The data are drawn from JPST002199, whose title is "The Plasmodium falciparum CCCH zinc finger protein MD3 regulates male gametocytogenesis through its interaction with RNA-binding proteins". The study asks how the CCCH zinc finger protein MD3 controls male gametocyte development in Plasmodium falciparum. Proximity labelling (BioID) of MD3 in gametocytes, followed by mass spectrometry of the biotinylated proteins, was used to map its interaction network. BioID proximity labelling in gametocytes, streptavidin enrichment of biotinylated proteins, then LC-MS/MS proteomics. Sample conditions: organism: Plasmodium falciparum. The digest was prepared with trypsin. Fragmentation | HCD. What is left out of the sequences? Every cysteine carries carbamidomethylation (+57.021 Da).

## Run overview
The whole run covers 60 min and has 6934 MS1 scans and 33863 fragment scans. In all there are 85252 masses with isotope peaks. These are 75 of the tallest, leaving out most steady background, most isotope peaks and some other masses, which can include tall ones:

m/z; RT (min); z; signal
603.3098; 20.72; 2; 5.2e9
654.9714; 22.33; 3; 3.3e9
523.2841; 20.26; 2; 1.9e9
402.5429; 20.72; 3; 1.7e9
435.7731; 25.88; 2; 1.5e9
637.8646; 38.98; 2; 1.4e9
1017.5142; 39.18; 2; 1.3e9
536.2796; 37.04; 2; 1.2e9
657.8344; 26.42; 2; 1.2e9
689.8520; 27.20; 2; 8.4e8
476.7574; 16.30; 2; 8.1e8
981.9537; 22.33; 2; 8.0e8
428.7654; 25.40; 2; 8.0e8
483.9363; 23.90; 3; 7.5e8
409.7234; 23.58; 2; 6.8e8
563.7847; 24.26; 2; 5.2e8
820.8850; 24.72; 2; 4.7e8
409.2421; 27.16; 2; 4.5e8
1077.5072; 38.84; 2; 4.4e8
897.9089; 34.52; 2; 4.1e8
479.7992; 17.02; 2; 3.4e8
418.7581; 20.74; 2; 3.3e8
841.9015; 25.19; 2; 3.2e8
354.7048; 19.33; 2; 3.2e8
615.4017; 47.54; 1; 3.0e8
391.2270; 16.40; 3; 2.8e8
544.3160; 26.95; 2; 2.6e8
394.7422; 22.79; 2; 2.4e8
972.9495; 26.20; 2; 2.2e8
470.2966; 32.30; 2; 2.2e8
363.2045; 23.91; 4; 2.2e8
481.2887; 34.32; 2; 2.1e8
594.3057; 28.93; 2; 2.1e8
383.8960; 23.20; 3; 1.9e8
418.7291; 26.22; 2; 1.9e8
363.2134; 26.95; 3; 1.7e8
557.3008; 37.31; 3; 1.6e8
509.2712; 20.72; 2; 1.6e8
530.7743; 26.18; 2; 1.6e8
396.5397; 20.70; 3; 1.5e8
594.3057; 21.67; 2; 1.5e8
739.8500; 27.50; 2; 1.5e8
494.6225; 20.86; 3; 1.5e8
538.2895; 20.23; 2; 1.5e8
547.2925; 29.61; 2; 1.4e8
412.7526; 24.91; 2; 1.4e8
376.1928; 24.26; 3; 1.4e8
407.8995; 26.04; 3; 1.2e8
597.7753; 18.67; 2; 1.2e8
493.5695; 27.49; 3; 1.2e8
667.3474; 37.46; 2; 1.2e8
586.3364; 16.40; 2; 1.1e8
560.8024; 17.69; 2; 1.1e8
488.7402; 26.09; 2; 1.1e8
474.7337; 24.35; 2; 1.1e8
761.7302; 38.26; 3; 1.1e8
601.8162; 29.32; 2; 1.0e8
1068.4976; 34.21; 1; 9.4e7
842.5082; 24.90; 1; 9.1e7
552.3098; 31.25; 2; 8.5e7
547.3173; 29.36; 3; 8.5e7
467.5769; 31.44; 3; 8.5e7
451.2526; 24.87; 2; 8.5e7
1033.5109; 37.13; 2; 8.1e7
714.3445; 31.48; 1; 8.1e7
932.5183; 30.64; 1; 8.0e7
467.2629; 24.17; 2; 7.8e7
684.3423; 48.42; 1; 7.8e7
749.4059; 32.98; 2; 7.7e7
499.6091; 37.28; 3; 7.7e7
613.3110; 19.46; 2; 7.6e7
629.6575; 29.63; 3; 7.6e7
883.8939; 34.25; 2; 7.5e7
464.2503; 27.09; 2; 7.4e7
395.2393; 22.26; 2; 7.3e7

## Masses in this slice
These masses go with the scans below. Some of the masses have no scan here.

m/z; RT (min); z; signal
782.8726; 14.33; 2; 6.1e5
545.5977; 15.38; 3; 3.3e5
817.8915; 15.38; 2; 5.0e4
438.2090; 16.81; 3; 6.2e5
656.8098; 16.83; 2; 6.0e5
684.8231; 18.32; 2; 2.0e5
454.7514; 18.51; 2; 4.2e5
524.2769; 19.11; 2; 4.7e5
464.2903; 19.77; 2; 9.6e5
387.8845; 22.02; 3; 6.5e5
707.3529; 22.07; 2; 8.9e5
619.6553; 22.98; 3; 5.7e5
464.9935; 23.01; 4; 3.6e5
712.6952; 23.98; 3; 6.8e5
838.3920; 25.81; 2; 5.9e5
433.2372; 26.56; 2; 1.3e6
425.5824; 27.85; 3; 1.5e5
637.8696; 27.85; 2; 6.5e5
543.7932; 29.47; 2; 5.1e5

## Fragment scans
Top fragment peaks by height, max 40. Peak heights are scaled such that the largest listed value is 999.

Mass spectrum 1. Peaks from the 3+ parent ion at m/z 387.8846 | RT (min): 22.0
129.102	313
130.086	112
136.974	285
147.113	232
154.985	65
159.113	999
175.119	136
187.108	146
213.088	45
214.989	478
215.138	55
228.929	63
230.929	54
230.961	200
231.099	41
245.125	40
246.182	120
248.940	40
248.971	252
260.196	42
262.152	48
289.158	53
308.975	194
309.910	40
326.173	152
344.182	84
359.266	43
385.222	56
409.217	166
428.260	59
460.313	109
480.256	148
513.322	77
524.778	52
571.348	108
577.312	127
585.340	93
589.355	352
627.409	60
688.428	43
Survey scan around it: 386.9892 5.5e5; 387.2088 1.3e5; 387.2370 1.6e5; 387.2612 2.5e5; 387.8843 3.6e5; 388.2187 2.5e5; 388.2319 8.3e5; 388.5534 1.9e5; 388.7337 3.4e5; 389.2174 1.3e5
Suggested sequence: IDRVTPAFSR (prob. 0.99)
Fragment matches:
129.102	313	?
130.086	112	?
136.974	285	?
147.113	232	?
154.985	65	?
159.113	999	?
175.119	136	y1
187.108	146	?
213.088	45	?
214.989	478	?
215.138	55	?
228.929	63	?
230.929	54	?
230.961	200	?
231.099	41	?
245.125	40	y2-NH3
246.182	120	?
248.940	40	?
248.971	252	?
260.196	42	?
262.152	48	y2
289.158	53	y5²⁺
308.975	194	?
309.910	40	?
326.173	152	?
344.182	84	?
359.266	43	?
385.222	56	b3
409.217	166	y3
428.260	59	?
460.313	109	?
480.256	148	y4
513.322	77	?
524.778	52	y9²⁺
571.348	108	?
577.312	127	y5
585.340	93	b5
589.355	352	?
627.409	60	?
688.428	43	?

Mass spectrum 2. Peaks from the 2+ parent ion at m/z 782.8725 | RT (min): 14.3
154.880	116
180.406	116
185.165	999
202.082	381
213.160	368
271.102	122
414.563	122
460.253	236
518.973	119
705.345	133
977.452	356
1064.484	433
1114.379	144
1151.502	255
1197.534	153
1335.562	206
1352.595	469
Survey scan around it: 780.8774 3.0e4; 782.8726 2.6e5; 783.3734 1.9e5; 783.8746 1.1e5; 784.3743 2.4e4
Suggested sequence: IVSNSSGTNNMNAQK (prob. 0.90)
Fragment matches:
154.880	116	?
180.406	116	?
185.165	999	a2
202.082	381	int SN
213.160	368	b2
271.102	122	?
414.563	122	?
460.253	236	y4
518.973	119	?
705.345	133	y6
977.452	356	y9
1064.484	433	y10
1114.379	144	?
1151.502	255	?
1197.534	153	?
1335.562	206	y13-NH3
1352.595	469	y13

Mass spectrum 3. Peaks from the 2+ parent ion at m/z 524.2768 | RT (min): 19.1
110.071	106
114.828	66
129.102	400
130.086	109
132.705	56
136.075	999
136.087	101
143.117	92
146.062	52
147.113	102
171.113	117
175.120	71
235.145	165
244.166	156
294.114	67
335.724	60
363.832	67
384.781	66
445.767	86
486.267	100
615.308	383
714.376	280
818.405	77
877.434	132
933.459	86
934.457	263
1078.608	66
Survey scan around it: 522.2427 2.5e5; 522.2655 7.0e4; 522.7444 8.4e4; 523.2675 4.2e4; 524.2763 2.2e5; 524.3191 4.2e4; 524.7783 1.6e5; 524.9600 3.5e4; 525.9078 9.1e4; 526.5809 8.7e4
Suggested sequence: LGYVEQNPK (prob. 0.99)
Fragment matches:
110.071	106	?
114.828	66	?
129.102	400	y1-H2O
130.086	109	y1-NH3
132.705	56	?
136.075	999	Y immonium
136.087	101	?
143.117	92	a2
146.062	52	?
147.113	102	y1
171.113	117	b2
175.120	71	?
235.145	165	?
244.166	156	y2
294.114	67	?
335.724	60	?
363.832	67	?
384.781	66	?
445.767	86	?
486.267	100	y4
615.308	383	y5
714.376	280	y6
818.405	77	?
877.434	132	y7
933.459	86	?
934.457	263	y8
1078.608	66	?

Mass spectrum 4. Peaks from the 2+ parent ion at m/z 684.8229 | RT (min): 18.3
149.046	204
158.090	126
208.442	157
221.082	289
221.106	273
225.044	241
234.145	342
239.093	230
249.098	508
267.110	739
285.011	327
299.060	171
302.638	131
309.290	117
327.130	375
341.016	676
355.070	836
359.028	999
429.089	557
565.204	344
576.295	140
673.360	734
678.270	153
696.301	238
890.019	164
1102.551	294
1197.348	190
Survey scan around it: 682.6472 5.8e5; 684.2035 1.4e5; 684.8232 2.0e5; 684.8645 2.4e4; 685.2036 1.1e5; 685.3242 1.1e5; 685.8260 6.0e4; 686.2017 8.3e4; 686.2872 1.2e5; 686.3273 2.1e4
Suggested sequence: EHSNDIPNDISK (prob. 0.90)
Fragment matches:
149.046	204	?
158.090	126	?
208.442	157	?
221.082	289	?
221.106	273	?
225.044	241	?
234.145	342	y2
239.093	230	?
249.098	508	b2-H2O
267.110	739	b2
285.011	327	?
299.060	171	?
302.638	131	?
309.290	117	?
327.130	375	int PND
341.016	676	?
355.070	836	?
359.028	999	?
429.089	557	?
565.204	344	b5-H2O
576.295	140	y5
673.360	734	y6
678.270	153	?
696.301	238	b6
890.019	164	?
1102.551	294	y10
1197.348	190	?

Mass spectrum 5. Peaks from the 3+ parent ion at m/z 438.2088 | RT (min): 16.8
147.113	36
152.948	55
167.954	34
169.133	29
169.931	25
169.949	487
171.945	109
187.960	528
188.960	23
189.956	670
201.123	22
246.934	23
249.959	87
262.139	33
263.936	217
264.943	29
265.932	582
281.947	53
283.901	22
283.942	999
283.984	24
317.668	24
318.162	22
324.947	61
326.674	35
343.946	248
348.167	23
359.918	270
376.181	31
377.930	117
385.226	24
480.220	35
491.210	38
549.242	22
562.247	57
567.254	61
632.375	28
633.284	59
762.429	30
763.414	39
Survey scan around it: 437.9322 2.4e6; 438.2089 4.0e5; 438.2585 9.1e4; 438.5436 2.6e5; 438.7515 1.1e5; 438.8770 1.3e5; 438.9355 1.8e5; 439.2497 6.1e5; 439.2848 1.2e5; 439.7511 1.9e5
Suggested sequence: DIHNSLAADNDK (prob. 0.90)
Fragment matches:
147.113	36	y1
152.948	55	?
167.954	34	?
169.133	29	?
169.931	25	?
169.949	487	?
171.945	109	?
187.960	528	?
188.960	23	?
189.956	670	?
201.123	22	a2
246.934	23	?
249.959	87	?
262.139	33	y2
263.936	217	?
264.943	29	?
265.932	582	?
281.947	53	?
283.901	22	?
283.942	999	?
283.984	24	?
317.668	24	?
318.162	22	?
324.947	61	?
326.674	35	?
343.946	248	?
348.167	23	b3-H2O
359.918	270	?
376.181	31	y3
377.930	117	?
385.226	24	?
480.220	35	b4
491.210	38	y4
549.242	22	b5-H2O
562.247	57	y5
567.254	61	b5
632.375	28	?
633.284	59	y6
762.429	30	?
763.414	39	?

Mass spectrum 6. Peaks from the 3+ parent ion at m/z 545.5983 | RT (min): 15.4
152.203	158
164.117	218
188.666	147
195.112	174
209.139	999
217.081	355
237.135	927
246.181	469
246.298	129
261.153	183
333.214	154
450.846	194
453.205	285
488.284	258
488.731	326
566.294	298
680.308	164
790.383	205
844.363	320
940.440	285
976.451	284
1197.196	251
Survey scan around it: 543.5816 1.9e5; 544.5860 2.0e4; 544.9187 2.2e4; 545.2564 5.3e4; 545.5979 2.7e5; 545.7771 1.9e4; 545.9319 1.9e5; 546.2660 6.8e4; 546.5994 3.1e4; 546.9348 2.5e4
Suggested sequence: HVSELEGEEHVQNK (prob. 0.99)
Fragment matches:
152.203	158	?
164.117	218	?
188.666	147	?
195.112	174	y3²⁺
209.139	999	a2
217.081	355	int SE
237.135	927	b2
246.181	469	?
246.298	129	?
261.153	183	y2
333.214	154	?
450.846	194	?
453.205	285	b4
488.284	258	y4
488.731	326	?
566.294	298	b5
680.308	164	?
790.383	205	?
844.363	320	?
940.440	285	y8
976.451	284	?
1197.196	251	?

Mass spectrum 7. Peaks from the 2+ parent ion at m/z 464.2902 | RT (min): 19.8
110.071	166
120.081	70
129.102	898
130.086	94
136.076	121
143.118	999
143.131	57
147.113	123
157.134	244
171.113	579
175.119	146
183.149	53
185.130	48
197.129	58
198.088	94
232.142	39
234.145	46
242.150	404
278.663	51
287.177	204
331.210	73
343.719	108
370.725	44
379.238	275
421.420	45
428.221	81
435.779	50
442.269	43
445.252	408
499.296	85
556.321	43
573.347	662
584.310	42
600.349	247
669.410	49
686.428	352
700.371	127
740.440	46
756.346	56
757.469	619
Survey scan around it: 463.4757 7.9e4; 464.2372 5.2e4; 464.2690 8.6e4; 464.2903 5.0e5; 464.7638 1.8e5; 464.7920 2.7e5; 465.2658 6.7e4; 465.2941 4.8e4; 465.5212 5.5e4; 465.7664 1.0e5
Suggested sequence: GIALKNVGR (prob. 0.99)
Fragment matches:
110.071	166	?
120.081	70	?
129.102	898	?
130.086	94	?
136.076	121	?
143.118	999	a2
143.131	57	?
147.113	123	?
157.134	244	int IA-CO
171.113	579	b2
175.119	146	y1
183.149	53	?
185.130	48	int IA
197.129	58	?
198.088	94	?
232.142	39	y2
234.145	46	?
242.150	404	b3
278.663	51	y5-NH3²⁺
287.177	204	y5²⁺
331.210	73	y3
343.719	108	y6²⁺
370.725	44	y7-NH3²⁺
379.238	275	y7²⁺
421.420	45	?
428.221	81	y4-NH3
435.779	50	y8²⁺
442.269	43	?
445.252	408	y4
499.296	85	?
556.321	43	y5-NH3
573.347	662	y5
584.310	42	?
600.349	247	?
669.410	49	y6-NH3
686.428	352	y6
700.371	127	?
740.440	46	y7-NH3
756.346	56	?
757.469	619	y7

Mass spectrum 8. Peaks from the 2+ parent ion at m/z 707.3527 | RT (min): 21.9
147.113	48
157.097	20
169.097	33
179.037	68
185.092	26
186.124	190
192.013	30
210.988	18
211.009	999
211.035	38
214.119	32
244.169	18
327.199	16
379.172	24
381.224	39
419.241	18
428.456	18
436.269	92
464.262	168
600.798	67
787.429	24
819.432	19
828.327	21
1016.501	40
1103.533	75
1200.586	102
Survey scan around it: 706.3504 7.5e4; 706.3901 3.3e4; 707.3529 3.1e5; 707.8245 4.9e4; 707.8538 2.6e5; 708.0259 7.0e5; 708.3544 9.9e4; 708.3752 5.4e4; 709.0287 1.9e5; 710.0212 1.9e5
Suggested sequence: NVPSNDNNGELLK (prob. 0.90)
Fragment matches:
147.113	48	y1
157.097	20	?
169.097	33	?
179.037	68	?
185.092	26	?
186.124	190	a2
192.013	30	?
210.988	18	?
211.009	999	?
211.035	38	?
214.119	32	b2
244.169	18	?
327.199	16	?
379.172	24	?
381.224	39	?
419.241	18	?
428.456	18	?
436.269	92	?
464.262	168	?
600.798	67	y11²⁺
787.429	24	y7
819.432	19	?
828.327	21	?
1016.501	40	y9
1103.533	75	y10
1200.586	102	y11

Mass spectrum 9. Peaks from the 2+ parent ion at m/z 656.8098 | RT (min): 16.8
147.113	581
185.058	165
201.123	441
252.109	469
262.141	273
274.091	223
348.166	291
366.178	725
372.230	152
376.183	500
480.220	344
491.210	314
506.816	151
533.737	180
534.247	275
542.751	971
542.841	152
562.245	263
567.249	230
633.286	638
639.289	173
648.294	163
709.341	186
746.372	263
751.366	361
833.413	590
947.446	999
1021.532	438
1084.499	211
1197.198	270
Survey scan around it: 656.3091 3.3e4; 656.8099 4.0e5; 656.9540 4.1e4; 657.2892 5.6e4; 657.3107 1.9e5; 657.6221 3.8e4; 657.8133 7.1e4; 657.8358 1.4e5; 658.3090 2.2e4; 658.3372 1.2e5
Same neutral mass as scan 5, at another charge and at about the same time. Recurring here: that scan's b4, b5, y1, y2, y3, y4, y5 and y6.
Suggested sequence: DIHNSLAADNDK (prob. 0.99)
Fragment matches:
147.113	581	y1
185.058	165	?
201.123	441	a2
252.109	469	int HN
262.141	273	y2
274.091	223	?
348.166	291	b3-H2O
366.178	725	b3
372.230	152	?
376.183	500	y3
480.220	344	b4
491.210	314	y4
506.816	151	?
533.737	180	?
534.247	275	y10-NH3²⁺
542.751	971	y10²⁺
542.841	152	?
562.245	263	y5
567.249	230	b5
633.286	638	y6
639.289	173	?
648.294	163	prec-NH3²⁺
709.341	186	?
746.372	263	y7
751.366	361	b7
833.413	590	y8
947.446	999	y9
1021.532	438	?
1084.499	211	y10
1197.198	270	?

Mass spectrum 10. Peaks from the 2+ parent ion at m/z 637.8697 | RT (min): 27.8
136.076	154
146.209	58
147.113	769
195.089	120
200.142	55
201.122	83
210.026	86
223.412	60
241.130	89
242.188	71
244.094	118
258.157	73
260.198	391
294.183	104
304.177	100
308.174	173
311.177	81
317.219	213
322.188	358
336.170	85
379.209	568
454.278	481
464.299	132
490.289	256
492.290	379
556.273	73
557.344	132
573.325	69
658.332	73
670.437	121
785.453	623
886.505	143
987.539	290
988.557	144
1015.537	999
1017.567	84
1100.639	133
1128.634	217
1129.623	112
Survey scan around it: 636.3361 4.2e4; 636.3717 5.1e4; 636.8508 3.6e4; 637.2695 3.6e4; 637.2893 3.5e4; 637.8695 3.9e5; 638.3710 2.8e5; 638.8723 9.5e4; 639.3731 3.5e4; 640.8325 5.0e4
Suggested sequence: TRVSLIDTEIK (prob. 0.99)
Fragment matches:
136.076	154	?
146.209	58	?
147.113	769	y1
195.089	120	?
200.142	55	?
201.122	83	int SL
210.026	86	?
223.412	60	?
241.130	89	b2-NH3
242.188	71	y2-H2O
244.094	118	?
258.157	73	b2
260.198	391	y2
294.183	104	?
304.177	100	?
308.174	173	?
311.177	81	?
317.219	213	?
322.188	358	?
336.170	85	?
379.209	568	?
454.278	481	?
464.299	132	?
490.289	256	y4
492.290	379	?
556.273	73	?
557.344	132	b5
573.325	69	?
658.332	73	?
670.437	121	b6
785.453	623	b7
886.505	143	b8
987.539	290	?
988.557	144	?
1015.537	999	b9
1017.567	84	y9
1100.639	133	a10
1128.634	217	b10
1129.623	112	?

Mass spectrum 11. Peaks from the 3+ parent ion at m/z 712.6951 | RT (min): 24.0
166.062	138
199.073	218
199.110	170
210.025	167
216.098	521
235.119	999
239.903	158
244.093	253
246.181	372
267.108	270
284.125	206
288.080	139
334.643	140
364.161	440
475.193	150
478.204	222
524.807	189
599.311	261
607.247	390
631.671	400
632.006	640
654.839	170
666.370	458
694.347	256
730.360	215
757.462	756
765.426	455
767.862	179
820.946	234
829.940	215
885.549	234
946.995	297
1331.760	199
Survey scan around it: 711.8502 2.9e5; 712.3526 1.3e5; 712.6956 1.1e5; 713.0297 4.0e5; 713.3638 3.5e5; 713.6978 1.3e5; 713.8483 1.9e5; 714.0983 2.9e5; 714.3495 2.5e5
Suggested sequence: NEPHEPTPGEYKGVQNIVK (prob. 0.90)
Fragment matches:
166.062	138	?
199.073	218	?
199.110	170	int PT
210.025	167	?
216.098	521	a2
235.119	999	int PH
239.903	158	?
244.093	253	b2
246.181	372	y2
267.108	270	int HE
284.125	206	int PGE
288.080	139	?
334.643	140	?
364.161	440	int EPH
475.193	150	?
478.204	222	b4
524.807	189	y9²⁺
599.311	261	y16³⁺
607.247	390	b5
631.671	400	y17³⁺
632.006	640	y17³⁺ M+1
654.839	170	?
666.370	458	y12²⁺
694.347	256	?
730.360	215	?
757.462	756	y7
765.426	455	y14²⁺
767.862	179	?
820.946	234	?
829.940	215	y15²⁺
885.549	234	y8
946.995	297	y17²⁺
1331.760	199	?

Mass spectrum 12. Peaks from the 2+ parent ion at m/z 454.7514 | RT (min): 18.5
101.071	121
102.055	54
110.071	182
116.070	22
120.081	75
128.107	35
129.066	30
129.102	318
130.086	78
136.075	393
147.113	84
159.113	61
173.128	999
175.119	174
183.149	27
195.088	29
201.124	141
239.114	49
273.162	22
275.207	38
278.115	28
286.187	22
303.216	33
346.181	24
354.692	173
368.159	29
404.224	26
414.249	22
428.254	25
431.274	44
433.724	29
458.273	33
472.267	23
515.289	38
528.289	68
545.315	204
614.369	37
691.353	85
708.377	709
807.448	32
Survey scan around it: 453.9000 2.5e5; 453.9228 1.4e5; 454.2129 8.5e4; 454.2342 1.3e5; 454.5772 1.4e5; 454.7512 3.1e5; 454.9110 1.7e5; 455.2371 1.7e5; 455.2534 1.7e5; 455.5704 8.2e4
Suggested sequence: TVYNQKR (prob. 0.99)
Fragment matches:
101.071	121	Q immonium
102.055	54	?
110.071	182	?
116.070	22	?
120.081	75	?
128.107	35	?
129.066	30	?
129.102	318	?
130.086	78	?
136.075	393	Y immonium
147.113	84	?
159.113	61	?
173.128	999	a2
175.119	174	y1
183.149	27	?
195.088	29	?
201.124	141	b2
239.114	49	?
273.162	22	y4²⁺
275.207	38	?
278.115	28	int YN
286.187	22	y2-NH3
303.216	33	y2
346.181	24	b3-H2O
354.692	173	y5²⁺
368.159	29	?
404.224	26	y6²⁺
414.249	22	y3-NH3
428.254	25	?
431.274	44	y3
433.724	29	?
458.273	33	?
472.267	23	?
515.289	38	?
528.289	68	y4-NH3
545.315	204	y4
614.369	37	?
691.353	85	y5-NH3
708.377	709	y5
807.448	32	y6

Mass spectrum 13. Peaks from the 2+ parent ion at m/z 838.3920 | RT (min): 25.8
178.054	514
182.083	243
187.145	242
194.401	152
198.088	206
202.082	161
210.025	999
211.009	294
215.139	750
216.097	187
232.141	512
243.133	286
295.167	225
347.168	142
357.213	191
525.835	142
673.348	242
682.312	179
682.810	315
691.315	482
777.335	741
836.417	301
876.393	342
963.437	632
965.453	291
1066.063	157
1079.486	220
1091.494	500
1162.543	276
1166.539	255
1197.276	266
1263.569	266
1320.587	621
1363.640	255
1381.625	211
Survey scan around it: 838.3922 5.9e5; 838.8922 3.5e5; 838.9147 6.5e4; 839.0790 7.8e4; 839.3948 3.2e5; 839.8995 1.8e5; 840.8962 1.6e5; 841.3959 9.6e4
Suggested sequence: KIDTTNYENSNTLY (prob. 0.99)
Fragment matches:
178.054	514	?
182.083	243	y1
187.145	242	?
194.401	152	?
198.088	206	?
202.082	161	?
210.025	999	?
211.009	294	?
215.139	750	?
216.097	187	?
232.141	512	?
243.133	286	?
295.167	225	y2
347.168	142	?
357.213	191	b3
525.835	142	?
673.348	242	b6
682.312	179	b12-H2O²⁺
682.810	315	b12-NH3²⁺
691.315	482	b12²⁺
777.335	741	?
836.417	301	b7
876.393	342	?
963.437	632	?
965.453	291	b8
1066.063	157	?
1079.486	220	b9
1091.494	500	?
1162.543	276	?
1166.539	255	b10
1197.276	266	?
1263.569	266	b11-NH3
1320.587	621	?
1363.640	255	?
1381.625	211	b12

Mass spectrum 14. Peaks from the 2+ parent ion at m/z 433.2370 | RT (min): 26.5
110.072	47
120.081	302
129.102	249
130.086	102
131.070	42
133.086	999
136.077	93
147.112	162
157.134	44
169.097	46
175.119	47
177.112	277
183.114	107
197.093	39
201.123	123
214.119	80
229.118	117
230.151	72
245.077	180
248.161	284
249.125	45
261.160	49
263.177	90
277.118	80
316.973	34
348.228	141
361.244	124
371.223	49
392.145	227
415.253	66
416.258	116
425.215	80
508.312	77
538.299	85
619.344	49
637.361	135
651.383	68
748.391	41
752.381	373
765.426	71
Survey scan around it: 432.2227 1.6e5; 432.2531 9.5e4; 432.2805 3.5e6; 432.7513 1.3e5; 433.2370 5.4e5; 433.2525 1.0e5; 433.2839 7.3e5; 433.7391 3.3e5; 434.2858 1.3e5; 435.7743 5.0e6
Suggested sequence: LDEFLTK (prob. 0.99)
Fragment matches:
110.072	47	?
120.081	302	F immonium
129.102	249	y1-H2O
130.086	102	y1-NH3
131.070	42	?
133.086	999	?
136.077	93	?
147.112	162	y1
157.134	44	?
169.097	46	?
175.119	47	?
177.112	277	?
183.114	107	?
197.093	39	?
201.123	123	a2
214.119	80	?
229.118	117	b2
230.151	72	y2-H2O
245.077	180	?
248.161	284	y2
249.125	45	?
261.160	49	?
263.177	90	?
277.118	80	?
316.973	34	?
348.228	141	?
361.244	124	y3
371.223	49	?
392.145	227	int DEF
415.253	66	?
416.258	116	?
425.215	80	?
508.312	77	y4
538.299	85	?
619.344	49	y5-H2O
637.361	135	y5
651.383	68	?
748.391	41	?
752.381	373	y6
765.426	71	?

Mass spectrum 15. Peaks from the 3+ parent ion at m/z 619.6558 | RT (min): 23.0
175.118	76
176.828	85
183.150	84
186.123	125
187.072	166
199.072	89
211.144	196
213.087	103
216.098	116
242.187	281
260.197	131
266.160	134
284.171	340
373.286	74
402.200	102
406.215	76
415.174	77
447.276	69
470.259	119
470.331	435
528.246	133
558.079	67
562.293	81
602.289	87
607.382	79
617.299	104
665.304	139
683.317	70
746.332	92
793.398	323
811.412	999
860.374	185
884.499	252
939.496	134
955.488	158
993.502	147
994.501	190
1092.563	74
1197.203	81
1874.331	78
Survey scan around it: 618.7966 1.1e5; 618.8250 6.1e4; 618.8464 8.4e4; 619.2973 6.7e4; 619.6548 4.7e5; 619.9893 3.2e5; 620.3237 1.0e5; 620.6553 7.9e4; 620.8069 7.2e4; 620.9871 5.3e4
Suggested sequence: SGKETNENINYHPLIK (prob. 0.99)
Fragment matches:
175.118	76	?
176.828	85	?
183.150	84	?
186.123	125	?
187.072	166	?
199.072	89	?
211.144	196	?
213.087	103	?
216.098	116	?
242.187	281	y2-H2O
260.197	131	y2
266.160	134	?
284.171	340	?
373.286	74	y3
402.200	102	b4
406.215	76	?
415.174	77	int NYH
447.276	69	?
470.259	119	?
470.331	435	y4
528.246	133	?
558.079	67	?
562.293	81	?
602.289	87	?
607.382	79	y5
617.299	104	b6
665.304	139	?
683.317	70	?
746.332	92	b7
793.398	323	?
811.412	999	?
860.374	185	b8
884.499	252	y7
939.496	134	?
955.488	158	?
993.502	147	?
994.501	190	?
1092.563	74	?
1197.203	81	?
1874.331	78	?

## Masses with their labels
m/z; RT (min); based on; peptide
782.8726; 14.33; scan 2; IVSNSSGTNNMNAQK
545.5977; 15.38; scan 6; HVSELEGEEHVQNK
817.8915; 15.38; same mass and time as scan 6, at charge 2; HVSELEGEEHVQNK
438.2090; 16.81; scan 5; DIHNSLAADNDK
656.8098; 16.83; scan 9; DIHNSLAADNDK
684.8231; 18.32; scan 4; EHSNDIPNDISK
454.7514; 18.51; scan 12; TVYNQKR
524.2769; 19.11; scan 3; LGYVEQNPK
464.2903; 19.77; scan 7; GIALKNVGR
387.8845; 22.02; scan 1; IDRVTPAFSR
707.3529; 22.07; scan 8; NVPSNDNNGELLK
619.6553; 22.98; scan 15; SGKETNENINYHPLIK
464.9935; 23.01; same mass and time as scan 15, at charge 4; SGKETNENINYHPLIK
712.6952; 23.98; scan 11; NEPHEPTPGEYKGVQNIVK
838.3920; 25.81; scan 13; KIDTTNYENSNTLY
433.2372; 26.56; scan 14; LDEFLTK
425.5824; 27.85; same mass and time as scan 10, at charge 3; TRVSLIDTEIK
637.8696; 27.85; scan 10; TRVSLIDTEIK
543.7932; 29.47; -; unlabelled